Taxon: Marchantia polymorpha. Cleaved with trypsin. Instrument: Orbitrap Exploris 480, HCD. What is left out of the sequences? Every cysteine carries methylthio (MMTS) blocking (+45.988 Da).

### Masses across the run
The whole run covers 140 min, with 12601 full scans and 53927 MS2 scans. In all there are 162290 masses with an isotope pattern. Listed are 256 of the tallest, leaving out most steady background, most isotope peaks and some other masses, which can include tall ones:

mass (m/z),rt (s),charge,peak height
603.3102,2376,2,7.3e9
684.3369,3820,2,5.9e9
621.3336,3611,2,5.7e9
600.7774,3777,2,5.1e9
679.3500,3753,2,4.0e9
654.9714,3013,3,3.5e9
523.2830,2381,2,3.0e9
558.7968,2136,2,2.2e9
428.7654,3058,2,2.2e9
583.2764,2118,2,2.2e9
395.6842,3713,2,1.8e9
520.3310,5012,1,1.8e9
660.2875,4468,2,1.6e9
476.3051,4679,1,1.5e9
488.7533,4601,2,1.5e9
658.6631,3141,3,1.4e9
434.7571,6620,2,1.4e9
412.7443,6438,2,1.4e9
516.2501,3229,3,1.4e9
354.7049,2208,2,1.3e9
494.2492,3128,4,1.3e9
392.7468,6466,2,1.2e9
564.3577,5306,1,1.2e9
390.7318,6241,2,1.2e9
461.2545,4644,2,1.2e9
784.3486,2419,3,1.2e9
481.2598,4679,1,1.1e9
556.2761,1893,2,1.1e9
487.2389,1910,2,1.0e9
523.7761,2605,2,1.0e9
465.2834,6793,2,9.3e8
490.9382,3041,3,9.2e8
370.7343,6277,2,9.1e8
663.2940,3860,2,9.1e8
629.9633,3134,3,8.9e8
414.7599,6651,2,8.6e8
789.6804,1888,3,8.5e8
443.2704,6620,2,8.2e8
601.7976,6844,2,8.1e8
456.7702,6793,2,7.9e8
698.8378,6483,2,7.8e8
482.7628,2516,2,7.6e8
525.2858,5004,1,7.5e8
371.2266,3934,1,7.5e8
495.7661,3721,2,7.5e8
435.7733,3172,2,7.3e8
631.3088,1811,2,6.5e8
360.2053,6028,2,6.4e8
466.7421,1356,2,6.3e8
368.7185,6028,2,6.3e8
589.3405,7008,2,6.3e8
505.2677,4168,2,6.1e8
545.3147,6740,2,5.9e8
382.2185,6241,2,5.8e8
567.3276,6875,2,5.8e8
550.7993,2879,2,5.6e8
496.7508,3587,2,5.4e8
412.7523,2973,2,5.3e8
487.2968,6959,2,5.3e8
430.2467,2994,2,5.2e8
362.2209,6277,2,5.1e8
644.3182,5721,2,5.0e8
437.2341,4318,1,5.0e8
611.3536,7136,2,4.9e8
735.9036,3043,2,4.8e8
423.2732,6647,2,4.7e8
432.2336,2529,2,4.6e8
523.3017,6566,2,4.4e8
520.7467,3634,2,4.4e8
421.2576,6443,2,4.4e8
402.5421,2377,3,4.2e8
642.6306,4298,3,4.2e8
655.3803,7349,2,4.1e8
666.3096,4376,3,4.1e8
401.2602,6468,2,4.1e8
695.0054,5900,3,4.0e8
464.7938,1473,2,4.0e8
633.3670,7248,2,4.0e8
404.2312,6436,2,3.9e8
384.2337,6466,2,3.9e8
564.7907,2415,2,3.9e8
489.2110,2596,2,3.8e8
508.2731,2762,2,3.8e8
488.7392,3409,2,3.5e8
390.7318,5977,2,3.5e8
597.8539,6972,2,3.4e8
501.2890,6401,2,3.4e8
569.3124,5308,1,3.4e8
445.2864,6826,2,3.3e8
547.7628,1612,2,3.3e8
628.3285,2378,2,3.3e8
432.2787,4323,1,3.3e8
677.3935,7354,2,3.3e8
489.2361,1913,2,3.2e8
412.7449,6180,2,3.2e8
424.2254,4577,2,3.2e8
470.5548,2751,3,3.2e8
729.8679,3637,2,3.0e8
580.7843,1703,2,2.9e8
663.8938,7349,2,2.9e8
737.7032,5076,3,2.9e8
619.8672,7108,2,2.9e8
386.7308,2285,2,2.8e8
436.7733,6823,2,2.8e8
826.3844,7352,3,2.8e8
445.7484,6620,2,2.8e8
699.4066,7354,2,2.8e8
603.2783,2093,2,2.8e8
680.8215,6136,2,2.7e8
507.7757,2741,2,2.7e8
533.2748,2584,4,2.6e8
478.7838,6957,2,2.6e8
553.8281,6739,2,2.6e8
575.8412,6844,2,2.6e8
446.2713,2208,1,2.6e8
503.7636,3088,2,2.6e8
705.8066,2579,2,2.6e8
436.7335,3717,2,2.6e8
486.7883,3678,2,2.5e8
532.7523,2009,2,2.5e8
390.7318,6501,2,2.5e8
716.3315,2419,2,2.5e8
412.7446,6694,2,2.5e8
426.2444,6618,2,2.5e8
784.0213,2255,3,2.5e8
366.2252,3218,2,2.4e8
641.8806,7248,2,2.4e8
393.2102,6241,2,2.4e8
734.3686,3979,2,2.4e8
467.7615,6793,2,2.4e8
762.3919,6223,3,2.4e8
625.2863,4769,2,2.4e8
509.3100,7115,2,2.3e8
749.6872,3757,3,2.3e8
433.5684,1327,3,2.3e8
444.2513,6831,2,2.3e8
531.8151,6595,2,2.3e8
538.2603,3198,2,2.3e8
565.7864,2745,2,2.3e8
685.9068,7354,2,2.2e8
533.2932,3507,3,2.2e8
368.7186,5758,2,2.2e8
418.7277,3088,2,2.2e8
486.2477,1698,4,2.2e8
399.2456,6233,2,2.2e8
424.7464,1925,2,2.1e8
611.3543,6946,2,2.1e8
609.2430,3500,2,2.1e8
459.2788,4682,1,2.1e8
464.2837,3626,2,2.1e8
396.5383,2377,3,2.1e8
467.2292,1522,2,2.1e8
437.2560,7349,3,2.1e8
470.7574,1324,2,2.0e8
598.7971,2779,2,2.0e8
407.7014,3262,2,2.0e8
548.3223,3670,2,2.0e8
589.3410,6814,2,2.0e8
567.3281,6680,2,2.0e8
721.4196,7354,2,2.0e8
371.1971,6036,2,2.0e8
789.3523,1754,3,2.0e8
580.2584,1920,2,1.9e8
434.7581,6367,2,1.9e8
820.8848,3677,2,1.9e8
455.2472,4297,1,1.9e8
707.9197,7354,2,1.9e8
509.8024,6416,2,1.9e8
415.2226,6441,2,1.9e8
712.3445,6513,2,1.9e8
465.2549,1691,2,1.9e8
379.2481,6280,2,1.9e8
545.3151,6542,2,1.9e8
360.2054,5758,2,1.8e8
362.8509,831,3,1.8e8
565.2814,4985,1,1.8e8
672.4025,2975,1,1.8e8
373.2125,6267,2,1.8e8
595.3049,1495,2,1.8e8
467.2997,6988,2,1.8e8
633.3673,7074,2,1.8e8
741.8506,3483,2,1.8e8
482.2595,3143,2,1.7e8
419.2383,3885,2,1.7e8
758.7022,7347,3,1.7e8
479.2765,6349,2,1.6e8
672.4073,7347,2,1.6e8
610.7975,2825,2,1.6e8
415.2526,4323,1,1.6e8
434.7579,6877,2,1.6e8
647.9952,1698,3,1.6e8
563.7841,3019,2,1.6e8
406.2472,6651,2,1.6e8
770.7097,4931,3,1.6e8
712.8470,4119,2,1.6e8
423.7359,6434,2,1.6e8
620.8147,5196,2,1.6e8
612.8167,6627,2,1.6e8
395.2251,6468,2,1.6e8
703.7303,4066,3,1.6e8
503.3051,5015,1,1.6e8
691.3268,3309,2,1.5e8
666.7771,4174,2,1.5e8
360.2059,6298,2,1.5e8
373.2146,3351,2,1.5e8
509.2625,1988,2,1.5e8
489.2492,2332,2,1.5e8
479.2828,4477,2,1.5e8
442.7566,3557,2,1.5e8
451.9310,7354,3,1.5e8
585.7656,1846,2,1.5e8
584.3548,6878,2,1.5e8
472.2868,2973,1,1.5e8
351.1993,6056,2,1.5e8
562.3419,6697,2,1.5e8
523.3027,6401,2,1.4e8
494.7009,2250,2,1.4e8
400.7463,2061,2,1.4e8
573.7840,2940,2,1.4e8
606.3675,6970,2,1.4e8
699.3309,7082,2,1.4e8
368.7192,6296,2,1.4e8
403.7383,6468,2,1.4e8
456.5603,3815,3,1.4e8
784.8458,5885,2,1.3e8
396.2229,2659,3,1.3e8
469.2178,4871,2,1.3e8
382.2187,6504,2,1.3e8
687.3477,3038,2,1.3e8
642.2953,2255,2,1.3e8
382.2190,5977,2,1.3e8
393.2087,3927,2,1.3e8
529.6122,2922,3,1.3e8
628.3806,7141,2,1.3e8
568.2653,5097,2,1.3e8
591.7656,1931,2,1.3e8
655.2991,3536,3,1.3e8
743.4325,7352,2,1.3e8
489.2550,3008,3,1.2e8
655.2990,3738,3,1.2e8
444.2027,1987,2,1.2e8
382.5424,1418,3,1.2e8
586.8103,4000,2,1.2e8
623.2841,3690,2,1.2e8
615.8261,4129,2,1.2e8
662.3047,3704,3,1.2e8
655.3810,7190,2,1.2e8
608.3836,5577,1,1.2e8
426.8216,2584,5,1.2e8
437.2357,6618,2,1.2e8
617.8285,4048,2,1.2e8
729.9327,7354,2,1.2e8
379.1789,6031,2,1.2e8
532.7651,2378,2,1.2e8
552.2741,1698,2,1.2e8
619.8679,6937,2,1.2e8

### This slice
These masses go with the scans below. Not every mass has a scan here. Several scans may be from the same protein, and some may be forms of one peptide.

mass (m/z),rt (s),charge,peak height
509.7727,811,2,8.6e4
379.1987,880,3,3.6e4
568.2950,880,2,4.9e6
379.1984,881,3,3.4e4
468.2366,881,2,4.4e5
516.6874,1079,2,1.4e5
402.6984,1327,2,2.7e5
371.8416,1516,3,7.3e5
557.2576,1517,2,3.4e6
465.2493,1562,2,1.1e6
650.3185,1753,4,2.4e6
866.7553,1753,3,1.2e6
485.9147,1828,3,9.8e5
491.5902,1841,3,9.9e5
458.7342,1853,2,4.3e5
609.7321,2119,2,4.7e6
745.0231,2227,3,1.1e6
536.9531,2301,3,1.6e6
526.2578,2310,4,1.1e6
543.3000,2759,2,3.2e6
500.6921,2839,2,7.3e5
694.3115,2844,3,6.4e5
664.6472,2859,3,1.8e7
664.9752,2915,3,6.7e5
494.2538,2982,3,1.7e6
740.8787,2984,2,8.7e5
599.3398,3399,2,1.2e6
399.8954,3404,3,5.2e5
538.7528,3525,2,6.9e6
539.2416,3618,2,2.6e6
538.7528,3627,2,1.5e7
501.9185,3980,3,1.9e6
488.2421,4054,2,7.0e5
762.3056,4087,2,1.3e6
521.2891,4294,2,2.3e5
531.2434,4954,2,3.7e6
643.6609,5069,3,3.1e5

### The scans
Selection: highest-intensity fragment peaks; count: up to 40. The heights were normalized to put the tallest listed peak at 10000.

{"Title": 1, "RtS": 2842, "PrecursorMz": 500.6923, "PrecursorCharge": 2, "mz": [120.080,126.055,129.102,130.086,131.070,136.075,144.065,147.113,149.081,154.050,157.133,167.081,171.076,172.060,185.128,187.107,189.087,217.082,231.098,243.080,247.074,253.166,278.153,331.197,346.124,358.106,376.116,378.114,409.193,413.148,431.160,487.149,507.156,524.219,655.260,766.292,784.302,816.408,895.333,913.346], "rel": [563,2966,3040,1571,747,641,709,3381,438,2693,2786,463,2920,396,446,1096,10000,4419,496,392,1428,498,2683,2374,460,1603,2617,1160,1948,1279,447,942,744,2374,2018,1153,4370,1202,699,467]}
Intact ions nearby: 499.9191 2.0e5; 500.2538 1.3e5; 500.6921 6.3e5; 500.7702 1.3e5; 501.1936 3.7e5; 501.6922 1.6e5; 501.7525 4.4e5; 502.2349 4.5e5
Sequence: SEEMDMMK (confident)
Peak annotations:
y1-H2O: 129.10
y1-NH3: 130.09
y1: 147.11
a2: 189.09
b2: 217.08
int(MD): 247.07
y2: 278.15
b3: 346.12
int(EMD-H2O): 358.11
int(EMD): 376.12
int(MDM): 378.11
y3: 409.19
int(EMDM): 507.16
y4: 524.22
y5: 655.26
y6-H2O: 766.29
y6: 784.30
y7-H2O: 895.33
y7: 913.35

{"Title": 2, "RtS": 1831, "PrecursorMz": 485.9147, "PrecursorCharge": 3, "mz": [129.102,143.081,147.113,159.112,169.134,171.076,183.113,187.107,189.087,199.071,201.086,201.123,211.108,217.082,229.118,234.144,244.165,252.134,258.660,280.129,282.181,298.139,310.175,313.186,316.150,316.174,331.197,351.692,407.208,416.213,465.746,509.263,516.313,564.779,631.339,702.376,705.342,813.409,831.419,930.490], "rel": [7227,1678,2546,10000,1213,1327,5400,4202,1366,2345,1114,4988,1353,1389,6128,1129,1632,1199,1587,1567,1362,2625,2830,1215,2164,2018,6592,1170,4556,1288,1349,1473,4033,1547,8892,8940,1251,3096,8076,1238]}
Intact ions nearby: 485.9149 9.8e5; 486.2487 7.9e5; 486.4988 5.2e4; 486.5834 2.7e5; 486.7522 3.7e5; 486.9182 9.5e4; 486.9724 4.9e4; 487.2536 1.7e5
Sequence: EVVESVEAN[Ammonia-loss]GKPSK (leaning)
Peak annotations:
y1-H2O: 129.10
y1: 147.11
a2: 201.12
b2-H2O: 211.11
b2: 229.12
y2: 234.14
y5++: 258.66
int(VES-H2O): 298.14
b3-H2O: 310.18
y3-H2O: 313.19
int(VES): 316.15
y3: 331.20
y8++: 407.21
y5: 516.31
y11++: 564.78
y8: 813.41

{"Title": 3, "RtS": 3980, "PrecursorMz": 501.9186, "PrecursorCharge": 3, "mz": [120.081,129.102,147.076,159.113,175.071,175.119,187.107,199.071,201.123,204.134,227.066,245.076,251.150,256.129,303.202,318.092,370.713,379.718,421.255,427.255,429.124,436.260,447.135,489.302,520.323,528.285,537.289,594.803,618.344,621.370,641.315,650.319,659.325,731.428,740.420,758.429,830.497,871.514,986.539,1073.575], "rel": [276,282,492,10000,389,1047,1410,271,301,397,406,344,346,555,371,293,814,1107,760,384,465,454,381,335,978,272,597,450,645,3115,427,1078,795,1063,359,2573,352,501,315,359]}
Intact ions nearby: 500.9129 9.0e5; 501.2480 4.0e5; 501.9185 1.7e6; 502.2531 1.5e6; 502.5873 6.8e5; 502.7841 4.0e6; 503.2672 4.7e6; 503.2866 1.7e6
Sequence: SVEDSDLHTVFVR (confident)
Peak annotations:
F immonium: 120.08
a2: 159.11
y1: 175.12
b2: 187.11
int(TV): 201.12
int(ED-H2O): 227.07
int(ED): 245.08
int(LH): 251.15
int(DSD): 318.09
y6-H2O++: 370.71
y6++: 379.72
y3: 421.26
y7-H2O++: 427.26
y7++: 436.26
int(EDSD): 447.14
y4: 520.32
y9-H2O++: 528.29
y9++: 537.29
y10++: 594.80
y5: 621.37
y11-H2O++: 650.32
y11++: 659.33
y6-H2O: 740.42
y6: 758.43
y7: 871.51
y8: 986.54
y9: 1073.58

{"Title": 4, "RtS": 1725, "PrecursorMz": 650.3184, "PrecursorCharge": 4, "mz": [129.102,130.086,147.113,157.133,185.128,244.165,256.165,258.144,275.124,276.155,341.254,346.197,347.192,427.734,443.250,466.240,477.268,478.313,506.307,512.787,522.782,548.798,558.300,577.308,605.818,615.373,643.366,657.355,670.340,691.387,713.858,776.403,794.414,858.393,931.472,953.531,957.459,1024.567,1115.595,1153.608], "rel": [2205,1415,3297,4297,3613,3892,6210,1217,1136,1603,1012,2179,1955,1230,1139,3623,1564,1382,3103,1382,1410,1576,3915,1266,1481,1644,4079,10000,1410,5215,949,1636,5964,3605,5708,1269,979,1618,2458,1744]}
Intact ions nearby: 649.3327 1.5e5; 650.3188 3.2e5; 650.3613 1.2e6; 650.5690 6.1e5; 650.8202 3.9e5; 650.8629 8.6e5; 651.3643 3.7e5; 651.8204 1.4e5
Sequence: RPPKPDPPPNNESNTVDQQQDPK (fairly confident)
Peak annotations:
y1-H2O: 129.10
y1-NH3: 130.09
y1: 147.11
y2: 244.17
b6++: 346.20
b8++: 443.25
b10++: 548.80
b11++: 605.82
b12++: 670.34
b6: 691.39
b13++: 713.86
y7: 858.39
y8: 957.46

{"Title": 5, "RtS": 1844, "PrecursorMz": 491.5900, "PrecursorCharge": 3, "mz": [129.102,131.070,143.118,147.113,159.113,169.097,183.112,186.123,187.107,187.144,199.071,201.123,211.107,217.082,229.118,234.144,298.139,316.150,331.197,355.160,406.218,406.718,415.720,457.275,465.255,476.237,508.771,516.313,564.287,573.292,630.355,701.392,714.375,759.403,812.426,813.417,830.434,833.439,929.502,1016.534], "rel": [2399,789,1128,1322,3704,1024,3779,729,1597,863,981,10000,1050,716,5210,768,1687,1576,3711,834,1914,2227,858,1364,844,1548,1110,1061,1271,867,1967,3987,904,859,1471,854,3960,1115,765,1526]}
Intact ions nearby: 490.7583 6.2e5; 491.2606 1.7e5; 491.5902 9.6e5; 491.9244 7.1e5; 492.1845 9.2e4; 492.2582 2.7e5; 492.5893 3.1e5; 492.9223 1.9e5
Sequence: EVVESVEANGKPSK (confident)
Peak annotations:
y1-H2O: 129.10
y1: 147.11
int(SV-CO): 159.11
int(SV-H2O): 169.10
int(GK): 186.12
int(SV): 187.11
int(ES-H2O): 199.07
a2: 201.12
b2-H2O: 211.11
int(ES): 217.08
b2: 229.12
y2: 234.14
int(VES-H2O): 298.14
int(VES): 316.15
y3: 331.20
y8-H2O++: 406.72
y8++: 415.72
y9++: 465.26
y10++: 508.77
y5: 516.31
y11-H2O++: 564.29
y11++: 573.29
y6: 630.36
y7: 701.39
y8-H2O: 812.43
y8: 830.43
y9: 929.50
y10: 1016.53

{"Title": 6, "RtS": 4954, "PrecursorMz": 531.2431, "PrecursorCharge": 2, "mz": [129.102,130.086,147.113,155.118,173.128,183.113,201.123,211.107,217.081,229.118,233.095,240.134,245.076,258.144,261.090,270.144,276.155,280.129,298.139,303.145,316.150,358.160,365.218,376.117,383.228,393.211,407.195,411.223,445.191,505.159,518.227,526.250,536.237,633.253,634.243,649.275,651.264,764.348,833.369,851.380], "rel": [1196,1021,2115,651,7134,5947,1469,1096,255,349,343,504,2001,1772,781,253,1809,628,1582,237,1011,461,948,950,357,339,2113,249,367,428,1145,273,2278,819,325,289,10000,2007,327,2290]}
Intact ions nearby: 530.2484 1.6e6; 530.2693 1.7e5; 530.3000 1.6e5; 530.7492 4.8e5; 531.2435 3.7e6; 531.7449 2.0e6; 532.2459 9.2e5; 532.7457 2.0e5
Sequence: [Gln->pyro-Glu]-QVSLDEMEK (confident)
Peak annotations:
y1-H2O: 129.10
y1-NH3: 130.09
y1: 147.11
int(SL-CO): 173.13
a2: 183.11
int(SL): 201.12
b2: 211.11
int(DE-CO): 217.08
int(LD): 229.12
int(EM-CO): 233.10
int(DE): 245.08
y2-H2O: 258.14
int(EM): 261.09
a3: 270.14
y2: 276.16
b3-H2O: 280.13
b3: 298.14
int(SLD): 316.15
int(LDE): 358.16
int(DEM): 376.12
a4: 383.23
b4-H2O: 393.21
y3: 407.20
b4: 411.22
int(SLDE): 445.19
int(DEME): 505.16
y4-H2O: 518.23
b5: 526.25
y4: 536.24
y5-H2O: 633.25
y5-NH3: 634.24
y5: 651.26
y6: 764.35
y7-H2O: 833.37
y7: 851.38

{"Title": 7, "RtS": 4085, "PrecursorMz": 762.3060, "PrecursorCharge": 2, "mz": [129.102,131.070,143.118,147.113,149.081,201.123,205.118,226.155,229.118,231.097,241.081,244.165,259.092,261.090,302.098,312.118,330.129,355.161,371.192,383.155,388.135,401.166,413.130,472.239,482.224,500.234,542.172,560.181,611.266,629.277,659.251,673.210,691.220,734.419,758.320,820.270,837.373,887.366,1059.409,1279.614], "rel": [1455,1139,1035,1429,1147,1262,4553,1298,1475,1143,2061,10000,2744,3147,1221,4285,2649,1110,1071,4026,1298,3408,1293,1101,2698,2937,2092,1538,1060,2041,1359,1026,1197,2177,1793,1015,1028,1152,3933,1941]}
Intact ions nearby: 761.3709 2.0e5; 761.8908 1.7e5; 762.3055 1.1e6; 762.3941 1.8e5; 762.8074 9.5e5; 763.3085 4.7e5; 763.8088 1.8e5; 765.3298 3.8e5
Sequence: EEAAVEEEGDMEVS (confident)
Peak annotations:
int(VE-CO): 201.12
y2: 205.12
int(VE): 229.12
a2: 231.10
b2-H2O: 241.08
b2: 259.09
int(ME): 261.09
int(EGD): 302.10
b3-H2O: 312.12
b3: 330.13
int(EAAV): 371.19
b4-H2O: 383.16
int(EEE): 388.14
b4: 401.17
a5: 472.24
b5-H2O: 482.22
b5: 500.23
b6-H2O: 611.27
b6: 629.28
b7: 758.32
b8: 887.37
b10: 1059.41

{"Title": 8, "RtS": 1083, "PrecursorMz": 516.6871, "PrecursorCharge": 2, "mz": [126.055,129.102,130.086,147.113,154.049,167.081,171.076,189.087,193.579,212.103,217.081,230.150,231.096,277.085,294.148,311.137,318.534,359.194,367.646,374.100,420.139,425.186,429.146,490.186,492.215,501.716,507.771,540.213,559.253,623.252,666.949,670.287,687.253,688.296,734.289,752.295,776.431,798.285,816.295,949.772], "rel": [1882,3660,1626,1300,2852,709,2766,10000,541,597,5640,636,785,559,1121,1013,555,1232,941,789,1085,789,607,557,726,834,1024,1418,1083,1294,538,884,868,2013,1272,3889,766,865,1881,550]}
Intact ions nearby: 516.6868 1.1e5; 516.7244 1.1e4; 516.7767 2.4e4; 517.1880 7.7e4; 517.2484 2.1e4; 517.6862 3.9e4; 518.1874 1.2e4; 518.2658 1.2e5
Against scan 1, this peptide measures about 31.99 Da heavier. Shared peaks include that scan's b2 and y1. Moved by the same mass: that scan's y5 to 687.25, y6 to 816.30.
Sequence: SEEM[Oxidation]DMM[Oxidation]K (fairly confident)
Peak annotations:
y1-H2O: 129.10
y1-NH3: 130.09
y1: 147.11
a2: 189.09
b2: 217.08
y2-CH4SO: 230.15
int(EM[Oxidation]): 277.09
y2: 294.15
y3: 425.19
y4: 540.21
y5-CH4SO: 623.25
y5: 687.25
y6-CH4SO: 752.30
y6-H2O: 798.29
y6: 816.30

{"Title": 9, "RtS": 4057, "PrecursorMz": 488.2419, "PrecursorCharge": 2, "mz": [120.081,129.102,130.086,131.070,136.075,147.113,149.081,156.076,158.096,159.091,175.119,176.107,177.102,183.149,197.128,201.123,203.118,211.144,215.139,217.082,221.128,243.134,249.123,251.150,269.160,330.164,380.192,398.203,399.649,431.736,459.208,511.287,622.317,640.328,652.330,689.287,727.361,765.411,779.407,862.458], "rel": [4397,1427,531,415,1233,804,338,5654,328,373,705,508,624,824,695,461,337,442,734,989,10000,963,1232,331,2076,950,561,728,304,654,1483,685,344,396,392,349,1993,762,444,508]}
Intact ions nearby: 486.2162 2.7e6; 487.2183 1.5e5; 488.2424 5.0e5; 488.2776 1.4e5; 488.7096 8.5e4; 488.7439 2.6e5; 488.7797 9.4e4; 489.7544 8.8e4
Sequence: TFSEIELH (confident)
Peak annotations:
F immonium: 120.08
y1: 156.08
int(EI-CO): 215.14
int(SE): 217.08
a2: 221.13
int(EI): 243.13
b2: 249.12
y2-H2O: 251.15
y2: 269.16
int(SEI): 330.16
y3-H2O: 380.19
y3: 398.20
int(SEIE): 459.21
y4: 511.29
y5-H2O: 622.32
y5: 640.33
y6: 727.36

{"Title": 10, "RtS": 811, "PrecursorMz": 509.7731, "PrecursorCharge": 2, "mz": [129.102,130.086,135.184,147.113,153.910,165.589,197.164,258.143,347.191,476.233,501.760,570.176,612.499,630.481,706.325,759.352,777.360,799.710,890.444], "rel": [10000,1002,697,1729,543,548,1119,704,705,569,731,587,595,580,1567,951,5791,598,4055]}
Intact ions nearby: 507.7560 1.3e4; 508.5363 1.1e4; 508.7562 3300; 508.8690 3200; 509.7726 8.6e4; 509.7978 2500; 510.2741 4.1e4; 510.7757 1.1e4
Sequence: KLATEEAEK (confident)
Peak annotations:
y1-H2O: 129.10
y1-NH3: 130.09
y1: 147.11
y2-H2O: 258.14
y3: 347.19
y4: 476.23
y6: 706.33
y7-H2O: 759.35
y7: 777.36
y8: 890.44

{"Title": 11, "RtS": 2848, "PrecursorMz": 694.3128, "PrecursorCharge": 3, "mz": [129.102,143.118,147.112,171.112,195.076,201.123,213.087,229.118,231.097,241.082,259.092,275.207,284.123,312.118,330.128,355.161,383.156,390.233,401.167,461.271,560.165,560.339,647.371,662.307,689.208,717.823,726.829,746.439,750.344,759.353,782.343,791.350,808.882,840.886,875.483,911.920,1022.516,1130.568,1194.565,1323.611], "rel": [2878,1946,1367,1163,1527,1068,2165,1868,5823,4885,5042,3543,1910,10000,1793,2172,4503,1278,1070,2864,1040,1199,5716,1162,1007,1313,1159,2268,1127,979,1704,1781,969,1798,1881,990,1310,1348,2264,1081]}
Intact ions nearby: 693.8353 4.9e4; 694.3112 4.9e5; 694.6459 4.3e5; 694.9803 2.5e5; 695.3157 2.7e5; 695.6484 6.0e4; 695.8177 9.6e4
Against scan 7, the neutral mass is about 557.32 Da heavier. Shared peaks include scan 7's b2, b3 and b4.
Sequence: EEAAVEEEGDM[Oxidation]EVSVADKK (confident)
Peak annotations:
y1-H2O: 129.10
int(AV-CO): 143.12
y1: 147.11
int(AV): 171.11
int(VE-CO): 201.12
int(VE): 229.12
a2: 231.10
b2-H2O: 241.08
b2: 259.09
y2: 275.21
b3-H2O: 312.12
b3: 330.13
b4-H2O: 383.16
y3: 390.23
b4: 401.17
y4: 461.27
y5: 560.34
y6: 647.37
y12++: 662.31
y13-H2O++: 717.82
y13++: 726.83
y7: 746.44
y14-CH4SO++: 759.35
y14-H2O++: 782.34
y14++: 791.35
y15-CH4SO++: 808.88
y15++: 840.89
y8: 875.48
y17++: 911.92
y9: 1022.52
y11-CH4SO: 1130.57
y11: 1194.57
y12: 1323.61

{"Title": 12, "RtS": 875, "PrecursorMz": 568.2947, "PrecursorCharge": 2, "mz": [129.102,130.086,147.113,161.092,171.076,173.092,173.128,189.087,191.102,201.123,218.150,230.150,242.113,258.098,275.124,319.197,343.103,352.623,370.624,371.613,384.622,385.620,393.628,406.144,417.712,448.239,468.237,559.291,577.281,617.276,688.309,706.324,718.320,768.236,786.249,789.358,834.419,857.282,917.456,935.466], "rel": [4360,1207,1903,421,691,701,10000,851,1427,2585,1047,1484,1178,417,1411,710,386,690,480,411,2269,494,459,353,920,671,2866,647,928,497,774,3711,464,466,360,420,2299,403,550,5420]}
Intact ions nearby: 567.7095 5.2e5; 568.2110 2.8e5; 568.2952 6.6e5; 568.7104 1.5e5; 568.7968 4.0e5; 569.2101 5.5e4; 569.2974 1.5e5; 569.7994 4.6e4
Sequence: SITKEEETAK (confident)
Peak annotations:
y1-H2O: 129.10
y1-NH3: 130.09
y1: 147.11
int(TA): 173.09
a2: 173.13
b2: 201.12
y2: 218.15
int(TK): 230.15
y3: 319.20
y7++: 417.71
y4: 448.24
y8++: 468.24
p-H2O++: 559.29
y5: 577.28
y6-H2O: 688.31
y6: 706.32
y7: 834.42
y8-H2O: 917.46
y8: 935.47

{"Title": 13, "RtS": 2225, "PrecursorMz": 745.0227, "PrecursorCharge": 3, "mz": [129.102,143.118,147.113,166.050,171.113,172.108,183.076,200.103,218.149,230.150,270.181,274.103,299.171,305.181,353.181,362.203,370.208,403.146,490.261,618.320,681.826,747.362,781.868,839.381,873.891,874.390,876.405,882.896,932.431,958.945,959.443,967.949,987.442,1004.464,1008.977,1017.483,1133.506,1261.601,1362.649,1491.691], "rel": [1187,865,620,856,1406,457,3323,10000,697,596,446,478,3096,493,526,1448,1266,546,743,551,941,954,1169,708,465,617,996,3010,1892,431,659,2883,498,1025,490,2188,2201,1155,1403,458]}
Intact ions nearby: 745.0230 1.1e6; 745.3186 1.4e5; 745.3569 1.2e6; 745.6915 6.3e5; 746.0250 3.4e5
Sequence: AQVAVSDAETKEQEEQQGSAK (confident)
Peak annotations:
y1-H2O: 129.10
int(VA-CO): 143.12
y1: 147.11
int(VA): 171.11
a2: 172.11
b2-NH3: 183.08
b2: 200.10
y2: 218.15
int(TK): 230.15
int(VAV): 270.18
int(SDA): 274.10
b3: 299.17
y3: 305.18
b4-NH3: 353.18
y4: 362.20
b4: 370.21
int(SDAE): 403.15
y5: 490.26
y6: 618.32
y12++: 681.83
y7: 747.36
y14++: 781.87
y15++: 839.38
y16-H2O++: 873.89
y16-NH3++: 874.39
y8: 876.41
y16++: 882.90
y17++: 932.43
y18-H2O++: 958.95
y18-NH3++: 959.44
y18++: 967.95
y9-NH3: 987.44
y9: 1004.46
y19-NH3++: 1008.98
y19++: 1017.48
y10: 1133.51
y11: 1261.60
y12: 1362.65
y13: 1491.69

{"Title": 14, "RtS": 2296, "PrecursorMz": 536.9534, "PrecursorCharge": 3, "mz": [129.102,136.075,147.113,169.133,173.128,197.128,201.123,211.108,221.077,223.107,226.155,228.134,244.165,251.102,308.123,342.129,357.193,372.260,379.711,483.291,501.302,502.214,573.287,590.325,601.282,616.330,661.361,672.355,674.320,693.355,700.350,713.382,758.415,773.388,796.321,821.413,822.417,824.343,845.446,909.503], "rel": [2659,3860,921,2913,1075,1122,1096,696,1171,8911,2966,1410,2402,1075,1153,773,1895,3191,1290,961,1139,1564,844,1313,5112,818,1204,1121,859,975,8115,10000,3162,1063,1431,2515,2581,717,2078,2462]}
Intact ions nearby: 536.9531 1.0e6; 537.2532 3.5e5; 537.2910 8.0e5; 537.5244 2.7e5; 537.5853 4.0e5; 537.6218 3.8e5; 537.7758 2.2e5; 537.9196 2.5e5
Sequence: KEEDVVPVPDEPKK (confident)
Peak annotations:
y1-H2O: 129.10
y1: 147.11
int(PDE): 342.13
y6++: 357.19
y3: 372.26
y4-H2O: 483.29
y4: 501.30
b4: 502.21
a5: 573.29
b5: 601.28
y5: 616.33
a6: 672.36
b6: 700.35
y6: 713.38
y8: 909.50

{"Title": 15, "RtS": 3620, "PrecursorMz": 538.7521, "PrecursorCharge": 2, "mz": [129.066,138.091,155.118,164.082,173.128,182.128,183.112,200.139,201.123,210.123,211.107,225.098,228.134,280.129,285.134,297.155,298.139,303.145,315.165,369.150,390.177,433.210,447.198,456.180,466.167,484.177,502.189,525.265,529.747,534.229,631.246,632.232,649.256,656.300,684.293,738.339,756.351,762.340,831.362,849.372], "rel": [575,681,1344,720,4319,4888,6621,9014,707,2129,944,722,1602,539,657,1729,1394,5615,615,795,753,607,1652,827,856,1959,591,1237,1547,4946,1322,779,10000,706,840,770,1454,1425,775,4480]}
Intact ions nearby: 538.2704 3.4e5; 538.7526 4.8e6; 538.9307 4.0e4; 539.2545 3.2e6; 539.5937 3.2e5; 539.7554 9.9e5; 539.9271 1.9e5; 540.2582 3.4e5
Sequence: QVSLDE[Dehydrated]M[Oxidation]EK (tentative) / QVSLDEM[Oxidation]E[Dehydrated]K (tentative) / QVSLD[Dehydrated]EM[Oxidation]EK (doubtful)
Peak annotations for the leading candidate:
int(SL-CO): 173.13
int(SL-H2O): 183.11
a2: 200.14
int(SL): 201.12
b2-H2O: 210.12
b2-NH3: 211.11
b2: 228.13
b3-H2O: 297.16
b3-NH3: 298.14
b3: 315.17
b5-H2O: 525.27
p-H2O++: 529.75
y4: 534.23
y5-H2O: 631.25
y5-NH3: 632.23
y5: 649.26
y6: 762.34
y7-H2O: 831.36
y7: 849.37

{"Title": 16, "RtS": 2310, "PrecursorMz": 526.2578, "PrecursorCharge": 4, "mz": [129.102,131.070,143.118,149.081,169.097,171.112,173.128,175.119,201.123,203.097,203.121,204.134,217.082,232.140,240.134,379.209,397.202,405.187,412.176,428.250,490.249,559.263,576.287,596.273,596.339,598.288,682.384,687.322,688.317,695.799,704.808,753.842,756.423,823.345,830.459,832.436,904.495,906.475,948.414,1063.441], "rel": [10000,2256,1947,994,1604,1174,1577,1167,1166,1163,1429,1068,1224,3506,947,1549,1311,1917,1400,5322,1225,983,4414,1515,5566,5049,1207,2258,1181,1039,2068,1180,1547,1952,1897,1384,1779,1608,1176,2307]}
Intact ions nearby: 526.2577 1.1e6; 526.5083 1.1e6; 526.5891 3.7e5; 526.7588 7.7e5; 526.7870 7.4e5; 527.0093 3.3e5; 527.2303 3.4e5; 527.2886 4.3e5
Sequence: KAVEPAVSEKDEDQNT[Dehydrated]FGR (fairly confident)
Peak annotations:
y1: 175.12
y2: 232.14
y3: 379.21
b4: 428.25
y5-NH3: 559.26
y5: 576.29
y10++: 596.27
b6: 596.34
y6-NH3: 687.32
y12-NH3++: 695.80
y13++: 753.84
y8: 948.41
y9: 1063.44

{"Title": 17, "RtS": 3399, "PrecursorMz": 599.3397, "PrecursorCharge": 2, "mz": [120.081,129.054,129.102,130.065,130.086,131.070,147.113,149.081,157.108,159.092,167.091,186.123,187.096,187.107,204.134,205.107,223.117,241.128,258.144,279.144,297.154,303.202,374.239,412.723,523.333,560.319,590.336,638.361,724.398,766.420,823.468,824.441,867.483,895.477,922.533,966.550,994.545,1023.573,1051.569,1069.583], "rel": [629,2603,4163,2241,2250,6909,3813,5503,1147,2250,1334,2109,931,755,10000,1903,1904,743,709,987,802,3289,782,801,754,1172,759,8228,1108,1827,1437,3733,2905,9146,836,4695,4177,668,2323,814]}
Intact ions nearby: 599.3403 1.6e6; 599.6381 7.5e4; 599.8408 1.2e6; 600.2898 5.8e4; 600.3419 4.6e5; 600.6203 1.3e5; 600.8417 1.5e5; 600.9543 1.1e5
Sequence: RPVAVDWAVGK (confident)
Peak annotations:
y1-H2O: 129.10
y1-NH3: 130.09
y1: 147.11
W immonium: 159.09
y2-H2O: 186.12
y2-NH3: 187.11
y2: 204.13
y3: 303.20
y4: 374.24
b7++: 412.72
b5: 523.33
y5: 560.32
p-H2O++: 590.34
b6: 638.36
b7: 824.44
a8: 867.48
b8: 895.48
a9: 966.55
b9: 994.55
a10: 1023.57
b10: 1051.57

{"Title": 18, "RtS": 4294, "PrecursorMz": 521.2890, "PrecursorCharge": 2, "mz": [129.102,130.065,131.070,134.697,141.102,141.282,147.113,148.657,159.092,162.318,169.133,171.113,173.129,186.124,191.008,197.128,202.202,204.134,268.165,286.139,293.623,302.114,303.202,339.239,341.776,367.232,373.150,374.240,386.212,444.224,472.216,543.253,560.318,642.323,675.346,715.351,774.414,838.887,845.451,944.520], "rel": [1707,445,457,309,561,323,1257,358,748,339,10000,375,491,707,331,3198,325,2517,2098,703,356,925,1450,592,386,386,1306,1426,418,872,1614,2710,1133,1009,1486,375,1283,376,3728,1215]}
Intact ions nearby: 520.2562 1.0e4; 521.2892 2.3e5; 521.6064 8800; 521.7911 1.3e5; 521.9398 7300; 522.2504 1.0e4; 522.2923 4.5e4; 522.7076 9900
Against scan 17, this peptide measures about 156.10 Da lighter. Shared peaks include scan 17's y1, y2, y3, y4 and y5. Shifted by that mass: that scan's b5 to 367.23 (b4 here).
Sequence: PVAVDWAVGK (confident)
Peak annotations:
y1-H2O: 129.10
y1: 147.11
W immonium: 159.09
a2: 169.13
int(VA): 171.11
y2-H2O: 186.12
b2: 197.13
y2: 204.13
b3: 268.17
int(AVD): 286.14
int(DW): 302.11
y3: 303.20
a4: 339.24
b4: 367.23
int(DWA): 373.15
y4: 374.24
int(AVDW): 472.22
y5: 560.32
y6: 675.35
y7: 774.41
y8: 845.45
y9: 944.52

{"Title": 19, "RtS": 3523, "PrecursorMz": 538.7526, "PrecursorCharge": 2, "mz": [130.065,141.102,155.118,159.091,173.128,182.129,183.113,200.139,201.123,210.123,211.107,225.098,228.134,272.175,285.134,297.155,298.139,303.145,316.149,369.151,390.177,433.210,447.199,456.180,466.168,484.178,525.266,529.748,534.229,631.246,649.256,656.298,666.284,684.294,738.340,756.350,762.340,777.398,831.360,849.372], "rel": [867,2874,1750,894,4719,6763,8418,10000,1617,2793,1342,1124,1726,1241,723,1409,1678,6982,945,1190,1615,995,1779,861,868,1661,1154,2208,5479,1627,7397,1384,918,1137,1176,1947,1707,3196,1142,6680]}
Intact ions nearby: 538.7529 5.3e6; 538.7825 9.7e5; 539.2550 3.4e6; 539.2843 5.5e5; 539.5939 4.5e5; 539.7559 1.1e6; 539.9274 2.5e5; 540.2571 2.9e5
Sequence: QVSLDE[Dehydrated]M[Oxidation]EK (tentative) / QVSLDEM[Oxidation]E[Dehydrated]K (tentative) / QVSLD[Dehydrated]EM[Oxidation]EK (doubtful)
Peak annotations for the leading candidate:
int(SL-CO): 173.13
int(SL-H2O): 183.11
a2: 200.14
int(SL): 201.12
b2-H2O: 210.12
b2-NH3: 211.11
b2: 228.13
b3-H2O: 297.16
b3-NH3: 298.14
b5-H2O: 525.27
p-H2O++: 529.75
y4: 534.23
y5-H2O: 631.25
y5: 649.26
y6: 762.34
y7-H2O: 831.36
y7: 849.37

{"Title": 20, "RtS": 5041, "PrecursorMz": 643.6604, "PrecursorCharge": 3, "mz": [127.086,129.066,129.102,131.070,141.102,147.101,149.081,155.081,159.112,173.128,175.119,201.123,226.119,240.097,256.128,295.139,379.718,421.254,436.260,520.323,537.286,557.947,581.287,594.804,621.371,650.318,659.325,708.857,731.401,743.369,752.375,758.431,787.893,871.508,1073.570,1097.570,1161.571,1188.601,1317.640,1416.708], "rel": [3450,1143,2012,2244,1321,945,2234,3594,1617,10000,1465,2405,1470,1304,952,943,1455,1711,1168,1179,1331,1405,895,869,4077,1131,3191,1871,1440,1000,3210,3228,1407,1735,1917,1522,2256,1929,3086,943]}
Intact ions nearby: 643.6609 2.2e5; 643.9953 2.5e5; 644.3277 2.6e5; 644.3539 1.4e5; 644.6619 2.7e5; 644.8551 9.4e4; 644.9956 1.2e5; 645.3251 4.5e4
Compared with scan 3, this peptide measures about 425.23 Da heavier. Shared peaks include that scan's y6, y6++, y7, y7++, y9, y9++, y10++ and y11++.
Sequence: SLGPASVEDSDLHTVFVR (confident)
Peak annotations:
int(GP-CO): 127.09
int(GP): 155.08
a2: 173.13
y1: 175.12
b2: 201.12
int(GPA): 226.12
int(PAS): 256.13
y6++: 379.72
y3: 421.25
y7++: 436.26
y4: 520.32
y9++: 537.29
y15+++: 557.95
y10++: 594.80
y5: 621.37
y11-H2O++: 650.32
y11++: 659.33
y12++: 708.86
y13-H2O++: 743.37
y13++: 752.38
y6: 758.43
y14++: 787.89
y7: 871.51
y9: 1073.57
y10: 1188.60
y11: 1317.64
y12: 1416.71

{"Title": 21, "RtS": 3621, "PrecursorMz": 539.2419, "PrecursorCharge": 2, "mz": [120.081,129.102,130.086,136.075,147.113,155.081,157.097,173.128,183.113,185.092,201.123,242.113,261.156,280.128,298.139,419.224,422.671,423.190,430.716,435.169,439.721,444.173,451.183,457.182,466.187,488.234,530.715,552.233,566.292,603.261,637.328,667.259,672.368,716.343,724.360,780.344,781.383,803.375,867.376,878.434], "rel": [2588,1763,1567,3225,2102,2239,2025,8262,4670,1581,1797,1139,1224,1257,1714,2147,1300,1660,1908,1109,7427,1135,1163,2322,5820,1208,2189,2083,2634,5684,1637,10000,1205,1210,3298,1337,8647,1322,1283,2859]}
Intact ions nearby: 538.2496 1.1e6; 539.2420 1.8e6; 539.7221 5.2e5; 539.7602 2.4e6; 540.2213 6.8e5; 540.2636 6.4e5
Against scan 6, this peptide measures about 16.00 Da heavier. Shared peaks include scan 6's b3 and y1. Shifted by that mass: that scan's y3 to 423.19, y4 to 552.23, y5 to 667.26, y6 to 780.34, y7 to 867.38.
Sequence: [Gln->pyro-Glu]-QVSLDEM[Oxidation]EK (confident)
Peak annotations:
y1-H2O: 129.10
y1-NH3: 130.09
y1: 147.11
a2: 183.11
b3-H2O: 280.13
b3: 298.14
y3: 423.19
y4-CH4SO: 488.23
y4: 552.23
y5-CH4SO: 603.26
y5: 667.26
y6-CH4SO: 716.34
y6: 780.34
y7-CH4SO: 803.38
y7: 867.38

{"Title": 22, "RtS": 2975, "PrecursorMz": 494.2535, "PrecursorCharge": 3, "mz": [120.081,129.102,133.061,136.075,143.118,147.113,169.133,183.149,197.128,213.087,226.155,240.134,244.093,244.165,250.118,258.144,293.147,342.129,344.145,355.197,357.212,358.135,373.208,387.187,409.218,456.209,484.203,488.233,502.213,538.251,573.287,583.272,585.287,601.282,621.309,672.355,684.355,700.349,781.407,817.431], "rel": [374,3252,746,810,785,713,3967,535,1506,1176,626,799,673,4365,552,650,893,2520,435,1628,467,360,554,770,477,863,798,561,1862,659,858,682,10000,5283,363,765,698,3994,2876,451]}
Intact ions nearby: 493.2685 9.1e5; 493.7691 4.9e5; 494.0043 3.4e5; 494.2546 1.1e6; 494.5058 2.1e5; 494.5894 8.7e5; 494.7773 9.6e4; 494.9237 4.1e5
Compared with scan 14, the neutral mass is about 128.10 Da lighter. Shared peaks include scan 14's b4, b5, b6 and y1. Shifted by that mass, divided by the ion's charge: that scan's y3 to 244.17 (y2 here), y4 to 373.21 (y3 here), y5 to 488.23 (y4 here), y6 to 585.29 (y5 here), y6++ to 293.15 (y5++ here).
Sequence: KEEDVVPVPDEPK (confident)
Peak annotations:
y1-H2O: 129.10
y1: 147.11
int(VP-CO): 169.13
int(VP): 197.13
int(PD): 213.09
y2-H2O: 226.16
b2-H2O: 240.13
y2: 244.17
b2: 258.14
y5++: 293.15
int(PDE): 342.13
int(EDV): 344.15
y3-H2O: 355.20
y3: 373.21
b3: 387.19
b4-H2O: 484.20
y4: 488.23
b4: 502.21
int(PVPDE): 538.25
a5: 573.29
b5-H2O: 583.27
y5: 585.29
b5: 601.28
a6: 672.36
y6: 684.36
b6: 700.35
y7: 781.41

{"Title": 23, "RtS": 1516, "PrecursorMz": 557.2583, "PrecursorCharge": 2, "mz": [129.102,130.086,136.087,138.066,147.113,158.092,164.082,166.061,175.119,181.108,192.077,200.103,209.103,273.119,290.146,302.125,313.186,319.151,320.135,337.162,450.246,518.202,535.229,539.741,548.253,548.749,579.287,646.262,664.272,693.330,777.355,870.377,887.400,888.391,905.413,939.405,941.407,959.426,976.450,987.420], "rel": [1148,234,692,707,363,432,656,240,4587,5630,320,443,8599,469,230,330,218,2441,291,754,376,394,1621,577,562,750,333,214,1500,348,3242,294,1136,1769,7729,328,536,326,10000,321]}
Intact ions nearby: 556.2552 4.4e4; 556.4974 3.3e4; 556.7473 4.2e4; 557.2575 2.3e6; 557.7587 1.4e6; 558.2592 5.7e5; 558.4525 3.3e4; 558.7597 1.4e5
Sequence: HAQLENMDR (confident)
Peak annotations:
y1-NH3: 158.09
y1: 175.12
a2: 181.11
int(AQ): 200.10
b2: 209.10
y2-NH3: 273.12
y2: 290.15
int(AQL): 313.19
b3-H2O: 319.15
b3-NH3: 320.14
b3: 337.16
b4: 450.25
y4-NH3: 518.20
y4: 535.23
p-H2O++: 548.25
p-NH3++: 548.75
b5: 579.29
y5-H2O: 646.26
y5: 664.27
b6: 693.33
y6: 777.36
y7-H2O: 887.40
y7-NH3: 888.39
y7: 905.41
b8: 939.41
y8-NH3: 959.43
y8: 976.45

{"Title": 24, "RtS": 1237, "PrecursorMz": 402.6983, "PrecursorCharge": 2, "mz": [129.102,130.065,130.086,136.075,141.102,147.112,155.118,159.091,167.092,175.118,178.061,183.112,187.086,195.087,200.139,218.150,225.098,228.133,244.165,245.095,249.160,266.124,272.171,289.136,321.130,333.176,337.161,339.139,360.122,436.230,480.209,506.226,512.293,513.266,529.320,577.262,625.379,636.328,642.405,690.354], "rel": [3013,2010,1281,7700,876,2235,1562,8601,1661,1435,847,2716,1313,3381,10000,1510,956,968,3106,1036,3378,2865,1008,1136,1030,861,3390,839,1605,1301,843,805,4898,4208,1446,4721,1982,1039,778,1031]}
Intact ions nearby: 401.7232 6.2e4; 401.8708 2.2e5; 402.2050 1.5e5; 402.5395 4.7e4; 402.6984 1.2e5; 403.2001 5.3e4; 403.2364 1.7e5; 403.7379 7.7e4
Sequence: NLPM[Oxidation]DAK (confident)
Peak annotations:
y1-H2O: 129.10
y1-NH3: 130.09
y1: 147.11
a2: 200.14
y2: 218.15
b2: 228.13
y5++: 289.14
y3: 333.18
y6-NH3++: 337.16
int(PM[Oxidation]D): 360.12
y4: 480.21
y5-CH4SO: 513.27
y5: 577.26
y6: 690.35

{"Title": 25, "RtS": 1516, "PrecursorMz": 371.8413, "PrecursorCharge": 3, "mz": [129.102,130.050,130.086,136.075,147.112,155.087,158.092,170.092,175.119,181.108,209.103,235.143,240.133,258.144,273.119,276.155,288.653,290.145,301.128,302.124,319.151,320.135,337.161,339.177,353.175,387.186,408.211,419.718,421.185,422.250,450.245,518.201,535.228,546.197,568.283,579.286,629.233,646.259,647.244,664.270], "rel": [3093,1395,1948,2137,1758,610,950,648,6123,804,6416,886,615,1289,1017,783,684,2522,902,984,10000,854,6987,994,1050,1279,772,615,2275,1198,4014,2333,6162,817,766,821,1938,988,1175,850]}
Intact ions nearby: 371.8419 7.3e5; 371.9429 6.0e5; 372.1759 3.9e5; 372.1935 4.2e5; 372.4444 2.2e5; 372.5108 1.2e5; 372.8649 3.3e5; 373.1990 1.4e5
Same neutral mass as scan 23, at another charge and at about the same time. Shared peaks include scan 23's b2, b3, b4, b5, y1, y2, y4 and y5.
Sequence: HAQLENMDR (confident)
Peak annotations:
y1-NH3: 158.09
y1: 175.12
a2: 181.11
b2: 209.10
y2-NH3: 273.12
y2: 290.15
b3-H2O: 319.15
b3-NH3: 320.14
b3: 337.16
y3: 421.19
a4: 422.25
b4: 450.25
y4-NH3: 518.20
y4: 535.23
b5: 579.29
y5-H2O: 646.26
y5-NH3: 647.24
y5: 664.27

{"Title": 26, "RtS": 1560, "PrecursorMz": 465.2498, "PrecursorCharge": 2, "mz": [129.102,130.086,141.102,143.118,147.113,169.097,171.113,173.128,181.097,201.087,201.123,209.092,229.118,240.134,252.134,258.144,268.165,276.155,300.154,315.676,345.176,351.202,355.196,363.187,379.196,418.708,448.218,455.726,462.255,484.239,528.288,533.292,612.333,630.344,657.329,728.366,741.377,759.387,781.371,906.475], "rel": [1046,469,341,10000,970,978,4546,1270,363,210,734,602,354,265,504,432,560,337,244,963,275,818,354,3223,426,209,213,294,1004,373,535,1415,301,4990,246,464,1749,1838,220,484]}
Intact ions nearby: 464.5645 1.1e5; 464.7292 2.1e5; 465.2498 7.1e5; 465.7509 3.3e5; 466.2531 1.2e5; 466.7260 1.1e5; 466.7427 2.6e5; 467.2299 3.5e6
Sequence: AVEPAVSEK (confident)
Peak annotations:
y1-H2O: 129.10
y1-NH3: 130.09
int(PA-CO): 141.10
a2: 143.12
y1: 147.11
int(PA): 169.10
b2: 171.11
int(VE-CO): 201.12
int(VE): 229.12
y2-H2O: 258.14
int(PAV): 268.17
y2: 276.16
b3: 300.15
y6++: 315.68
y3-H2O: 345.18
int(PAVS): 355.20
y3: 363.19
b4-H2O: 379.20
y4: 462.26
int(PAVSE): 484.24
y5: 533.29
y6-H2O: 612.33
y6: 630.34
y7-H2O: 741.38
y7: 759.39

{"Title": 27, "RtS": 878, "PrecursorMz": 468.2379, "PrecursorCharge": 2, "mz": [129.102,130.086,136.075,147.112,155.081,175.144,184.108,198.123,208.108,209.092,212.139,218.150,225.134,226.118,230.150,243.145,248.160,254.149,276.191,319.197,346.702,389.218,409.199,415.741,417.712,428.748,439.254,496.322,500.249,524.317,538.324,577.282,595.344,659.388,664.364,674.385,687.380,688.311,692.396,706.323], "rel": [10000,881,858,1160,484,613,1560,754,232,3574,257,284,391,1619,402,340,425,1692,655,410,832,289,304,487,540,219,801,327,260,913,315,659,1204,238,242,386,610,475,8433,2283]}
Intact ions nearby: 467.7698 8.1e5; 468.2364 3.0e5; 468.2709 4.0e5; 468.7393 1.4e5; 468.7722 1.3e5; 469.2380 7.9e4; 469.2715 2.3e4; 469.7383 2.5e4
Against scan 12, this peptide measures about 200.11 Da lighter. The two peak together, so the shorter may have broken off the longer in the ion source. Shared peaks include scan 12's y1, y2, y3, y5, y6 and y7++.
Sequence: TKEEETAK (confident)
Peak annotations:
y1-H2O: 129.10
y1-NH3: 130.09
y1: 147.11
b2-H2O: 212.14
y2: 218.15
b2: 230.15
y3: 319.20
y7-NH3++: 409.20
y7++: 417.71
y5: 577.28
y6-H2O: 688.31
y6: 706.32

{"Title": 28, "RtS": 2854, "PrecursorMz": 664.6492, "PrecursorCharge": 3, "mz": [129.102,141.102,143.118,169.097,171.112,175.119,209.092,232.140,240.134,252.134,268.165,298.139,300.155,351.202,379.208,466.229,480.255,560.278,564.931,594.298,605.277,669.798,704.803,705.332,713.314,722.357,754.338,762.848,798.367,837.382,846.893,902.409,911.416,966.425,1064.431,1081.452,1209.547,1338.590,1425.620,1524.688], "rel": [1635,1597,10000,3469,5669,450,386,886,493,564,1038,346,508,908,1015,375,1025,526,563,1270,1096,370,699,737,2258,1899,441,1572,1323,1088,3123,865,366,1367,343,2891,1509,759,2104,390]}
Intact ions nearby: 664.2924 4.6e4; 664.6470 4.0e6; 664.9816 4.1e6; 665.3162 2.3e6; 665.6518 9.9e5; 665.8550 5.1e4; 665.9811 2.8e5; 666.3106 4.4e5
Compared with scan 26, the neutral mass is about 1062.44 Da heavier. Shared peaks include that scan's b2 and b3. Shifted by that mass, divided by the ion's charge: that scan's y1 to 1209.55 (y10 here), y2 to 1338.59 (y11 here), y3 to 1425.62 (y12 here), y4 to 1524.69 (y13 here), y6++ to 846.89 (y15++ here).
Sequence: AVEPAVSEKDEDQNTFGR (confident)
Peak annotations:
int(PA-CO): 141.10
a2: 143.12
int(PA): 169.10
b2: 171.11
y1: 175.12
y2: 232.14
int(PAV): 268.17
int(EPA): 298.14
b3: 300.16
y3: 379.21
y4: 480.26
y15+++: 564.93
y5: 594.30
y10++: 605.28
y11++: 669.80
y12-NH3++: 704.80
y6-NH3: 705.33
y12++: 713.31
y6: 722.36
y13-NH3++: 754.34
y13++: 762.85
y14++: 798.37
y7: 837.38
y15++: 846.89
y16-H2O++: 902.41
y16++: 911.42
y8: 966.43
y9-NH3: 1064.43
y9: 1081.45
y10: 1209.55
y11: 1338.59
y12: 1425.62
y13: 1524.69

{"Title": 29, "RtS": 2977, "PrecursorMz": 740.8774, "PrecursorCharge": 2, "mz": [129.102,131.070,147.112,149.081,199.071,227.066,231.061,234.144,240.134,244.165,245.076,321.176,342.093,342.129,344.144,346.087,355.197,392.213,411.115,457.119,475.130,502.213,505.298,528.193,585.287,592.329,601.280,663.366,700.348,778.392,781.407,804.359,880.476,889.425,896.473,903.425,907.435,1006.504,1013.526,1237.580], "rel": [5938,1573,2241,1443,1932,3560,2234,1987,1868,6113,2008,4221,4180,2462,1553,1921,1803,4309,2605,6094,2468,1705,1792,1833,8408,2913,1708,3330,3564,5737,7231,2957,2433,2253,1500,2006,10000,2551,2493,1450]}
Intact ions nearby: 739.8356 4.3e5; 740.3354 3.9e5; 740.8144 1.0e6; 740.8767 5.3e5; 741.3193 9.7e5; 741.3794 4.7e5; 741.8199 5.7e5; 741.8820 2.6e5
The same neutral mass as scan 22, at another charge and at about the same time. The peaks in common include that scan's b4, b5, b6, y1, y2, y5 and y7.
Sequence: KEEDVVPVPDEPK (confident)
Peak annotations:
y1-H2O: 129.10
y1: 147.11
b2-H2O: 240.13
y2: 244.17
int(PDE): 342.13
int(EDV): 344.14
y3-H2O: 355.20
b4: 502.21
y5: 585.29
b5: 601.28
b6: 700.35
y7: 781.41
y8: 880.48
b8: 896.47

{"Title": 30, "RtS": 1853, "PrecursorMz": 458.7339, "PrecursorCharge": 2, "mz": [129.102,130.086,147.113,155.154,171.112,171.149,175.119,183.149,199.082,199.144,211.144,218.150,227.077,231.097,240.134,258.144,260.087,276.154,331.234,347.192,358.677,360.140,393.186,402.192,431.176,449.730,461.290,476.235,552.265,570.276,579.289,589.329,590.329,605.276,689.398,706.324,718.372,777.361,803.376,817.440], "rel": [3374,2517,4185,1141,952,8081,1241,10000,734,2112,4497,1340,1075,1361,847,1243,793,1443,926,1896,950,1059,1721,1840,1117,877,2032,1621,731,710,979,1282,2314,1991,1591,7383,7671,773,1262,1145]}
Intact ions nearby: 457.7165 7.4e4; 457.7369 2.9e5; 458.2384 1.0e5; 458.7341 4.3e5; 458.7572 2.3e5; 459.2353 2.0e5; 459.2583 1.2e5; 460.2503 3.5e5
Compared with scan 10, this peptide measures about 102.08 Da lighter. Recurring here: scan 10's y1, y3, y4, y6 and y7.
Sequence: [Delta:H(2)C(2)]-LATEEAEK (leaning)
Peak annotations:
y1-H2O: 129.10
y1-NH3: 130.09
y1: 147.11
a2: 183.15
b2: 211.14
int(TE): 231.10
y2-H2O: 258.14
y2: 276.15
y3: 347.19
int(TEE): 360.14
int(ATEE): 431.18
p-H2O++: 449.73
y4: 476.24
b5-H2O: 552.27
b5: 570.28
y5: 605.28
y6: 706.32
y7: 777.36

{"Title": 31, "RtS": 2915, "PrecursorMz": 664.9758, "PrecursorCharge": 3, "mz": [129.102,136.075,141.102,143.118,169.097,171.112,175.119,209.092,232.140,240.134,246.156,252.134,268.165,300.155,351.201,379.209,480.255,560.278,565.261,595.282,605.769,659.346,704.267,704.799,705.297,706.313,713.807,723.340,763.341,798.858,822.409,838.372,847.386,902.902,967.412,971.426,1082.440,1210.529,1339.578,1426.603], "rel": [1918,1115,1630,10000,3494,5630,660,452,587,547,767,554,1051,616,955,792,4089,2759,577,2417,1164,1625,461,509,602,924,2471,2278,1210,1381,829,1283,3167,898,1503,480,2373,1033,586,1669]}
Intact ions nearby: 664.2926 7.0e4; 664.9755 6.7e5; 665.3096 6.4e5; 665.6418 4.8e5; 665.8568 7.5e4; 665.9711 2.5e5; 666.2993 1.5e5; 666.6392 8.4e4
Compared with scan 28, this peptide measures about 0.98 Da heavier. Recurring here: scan 28's b2, b3, y1, y2, y3 and y4. Moved by the same mass: that scan's y5 to 595.28, y6 to 723.34, y7 to 838.37, y8 to 967.41, y9 to 1082.44.
Sequence: AVEPAVSEKDEDQN[Deamidated]TFGR (confident)
Peak annotations:
int(PA-CO): 141.10
a2: 143.12
int(PA): 169.10
b2: 171.11
y1: 175.12
y2: 232.14
int(PAV): 268.17
b3: 300.16
y3: 379.21
y4: 480.26
y15+++: 565.26
y5: 595.28
y10++: 605.77
y12-H2O++: 704.80
y12-NH3++: 705.30
y6-NH3: 706.31
y12++: 713.81
y6: 723.34
y13++: 763.34
y14++: 798.86
y7: 838.37
y15++: 847.39
y16-H2O++: 902.90
y8: 967.41
y9: 1082.44
y10: 1210.53
y11: 1339.58
y12: 1426.60

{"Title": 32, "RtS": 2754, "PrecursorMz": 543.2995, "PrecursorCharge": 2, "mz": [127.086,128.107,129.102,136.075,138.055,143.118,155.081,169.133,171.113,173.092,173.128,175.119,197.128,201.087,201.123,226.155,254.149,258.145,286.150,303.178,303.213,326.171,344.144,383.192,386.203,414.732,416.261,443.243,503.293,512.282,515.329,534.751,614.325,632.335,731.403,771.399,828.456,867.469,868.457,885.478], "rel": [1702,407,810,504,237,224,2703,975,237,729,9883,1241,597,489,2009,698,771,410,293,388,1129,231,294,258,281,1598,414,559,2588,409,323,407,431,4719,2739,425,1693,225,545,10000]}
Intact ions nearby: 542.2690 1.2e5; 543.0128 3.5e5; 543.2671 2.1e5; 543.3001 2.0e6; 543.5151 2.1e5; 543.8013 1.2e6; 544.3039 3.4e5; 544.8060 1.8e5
Sequence: TVGPVESIQR (confident)
Peak annotations:
int(GP-CO): 127.09
int(GP): 155.08
int(PV-CO): 169.13
a2: 173.13
y1: 175.12
int(PV): 197.13
b2: 201.12
int(VGP): 254.15
b3: 258.15
y2-NH3: 286.15
y2: 303.18
int(PVE): 326.17
int(GPVE): 383.19
y7++: 414.73
y3: 416.26
y8++: 443.24
y4: 503.29
y5-H2O: 614.33
y5: 632.34
y6: 731.40
y7: 828.46
y8-H2O: 867.47
y8-NH3: 868.46
y8: 885.48

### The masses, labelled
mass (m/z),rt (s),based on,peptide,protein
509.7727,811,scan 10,KLATEEAEK,RRM domain-containing protein (A0A176VMV3)
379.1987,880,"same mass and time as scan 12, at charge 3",SITKEEETAK,RRM domain-containing protein (A0A176VMV3)
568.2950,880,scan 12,SITKEEETAK,RRM domain-containing protein (A0A176VMV3)
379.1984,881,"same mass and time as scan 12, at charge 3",SITKEEETAK,RRM domain-containing protein (A0A176VMV3)
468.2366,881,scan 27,TKEEETAK,RRM domain-containing protein (A0A176VMV3)
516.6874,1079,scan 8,SEEM[Oxidation]DMM[Oxidation]K,RRM domain-containing protein (A0A176VMV3)
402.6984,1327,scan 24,NLPM[Oxidation]DAK,RRM domain-containing protein (A0A176VMV3)
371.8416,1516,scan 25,HAQLENMDR,RRM domain-containing protein (A0A176VMV3)
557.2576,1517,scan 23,HAQLENMDR,RRM domain-containing protein (A0A176VMV3)
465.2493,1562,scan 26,AVEPAVSEK,RRM domain-containing protein (A0A176VMV3)
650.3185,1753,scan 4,RPPKPDPPPNNESNTVDQQQDPK,RRM domain-containing protein (A0A176VMV3)
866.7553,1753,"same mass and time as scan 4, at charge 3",RPPKPDPPPNNESNTVDQQQDPK,RRM domain-containing protein (A0A176VMV3)
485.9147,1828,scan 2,EVVESVEAN[Ammonia-loss]GKPSK (uncertain),"RRM domain-containing protein (A0A176VMV3), if the peptide is right"
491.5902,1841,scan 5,EVVESVEANGKPSK,RRM domain-containing protein (A0A176VMV3)
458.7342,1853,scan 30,[Delta:H(2)C(2)]-LATEEAEK (uncertain),"RRM domain-containing protein (A0A176VMV3), if the peptide is right"
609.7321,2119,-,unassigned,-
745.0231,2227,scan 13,AQVAVSDAETKEQEEQQGSAK,RRM domain-containing protein (A0A176VMV3)
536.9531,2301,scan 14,KEEDVVPVPDEPKK,RRM domain-containing protein (A0A176VMV3)
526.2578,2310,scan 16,KAVEPAVSEKDEDQNT[Dehydrated]FGR,RRM domain-containing protein (A0A176VMV3)
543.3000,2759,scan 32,TVGPVESIQR,RRM domain-containing protein (A0A176VMV3)
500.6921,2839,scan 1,SEEMDMMK,RRM domain-containing protein (A0A176VMV3)
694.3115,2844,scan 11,EEAAVEEEGDM[Oxidation]EVSVADKK,RRM domain-containing protein (A0A176VMV3)
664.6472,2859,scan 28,AVEPAVSEKDEDQNTFGR,RRM domain-containing protein (A0A176VMV3)
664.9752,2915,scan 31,AVEPAVSEKDEDQN[Deamidated]TFGR,RRM domain-containing protein (A0A176VMV3)
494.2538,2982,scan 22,KEEDVVPVPDEPK,RRM domain-containing protein (A0A176VMV3)
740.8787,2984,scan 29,KEEDVVPVPDEPK,RRM domain-containing protein (A0A176VMV3)
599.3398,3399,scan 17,RPVAVDWAVGK,RRM domain-containing protein (A0A176VMV3)
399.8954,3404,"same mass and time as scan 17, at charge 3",RPVAVDWAVGK,RRM domain-containing protein (A0A176VMV3)
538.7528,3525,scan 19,QVSLDE[Dehydrated]M[Oxidation]EK (site uncertain),RRM domain-containing protein (A0A176VMV3)
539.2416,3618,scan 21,[Gln->pyro-Glu]-QVSLDEM[Oxidation]EK,RRM domain-containing protein (A0A176VMV3)
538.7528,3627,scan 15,QVSLDE[Dehydrated]M[Oxidation]EK (site uncertain),RRM domain-containing protein (A0A176VMV3)
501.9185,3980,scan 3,SVEDSDLHTVFVR,RRM domain-containing protein (A0A176VMV3)
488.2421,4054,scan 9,TFSEIELH,RRM domain-containing protein (A0A176VMV3)
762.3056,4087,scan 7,EEAAVEEEGDMEVS,RRM domain-containing protein (A0A176VMV3)
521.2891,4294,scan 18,PVAVDWAVGK,RRM domain-containing protein (A0A176VMV3)
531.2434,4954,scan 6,[Gln->pyro-Glu]-QVSLDEMEK,RRM domain-containing protein (A0A176VMV3)
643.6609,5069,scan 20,SLGPASVEDSDLHTVFVR,RRM domain-containing protein (A0A176VMV3)

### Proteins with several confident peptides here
- Scans 1, 3, 4, 5, 6, 7, 8, 9, 10, 11, 12, 13, 14, 15, 16, 17, 18, 19, 20, 21, 22, 23, 24, 25, 26, 27, 28, 29, 31 and 32: 23 peptides of RRM domain-containing protein (AXG93_412s1230, A0A176VMV3). These scans cover residues 107-124, 205-227, 279-292, 309-329, 356-373, 497-507, 568-577, 593-611, 616-633, 636-652, 695-708, 711-729 and 735-741 of its 1242 residues. Scans 2 and 30 may belong here too.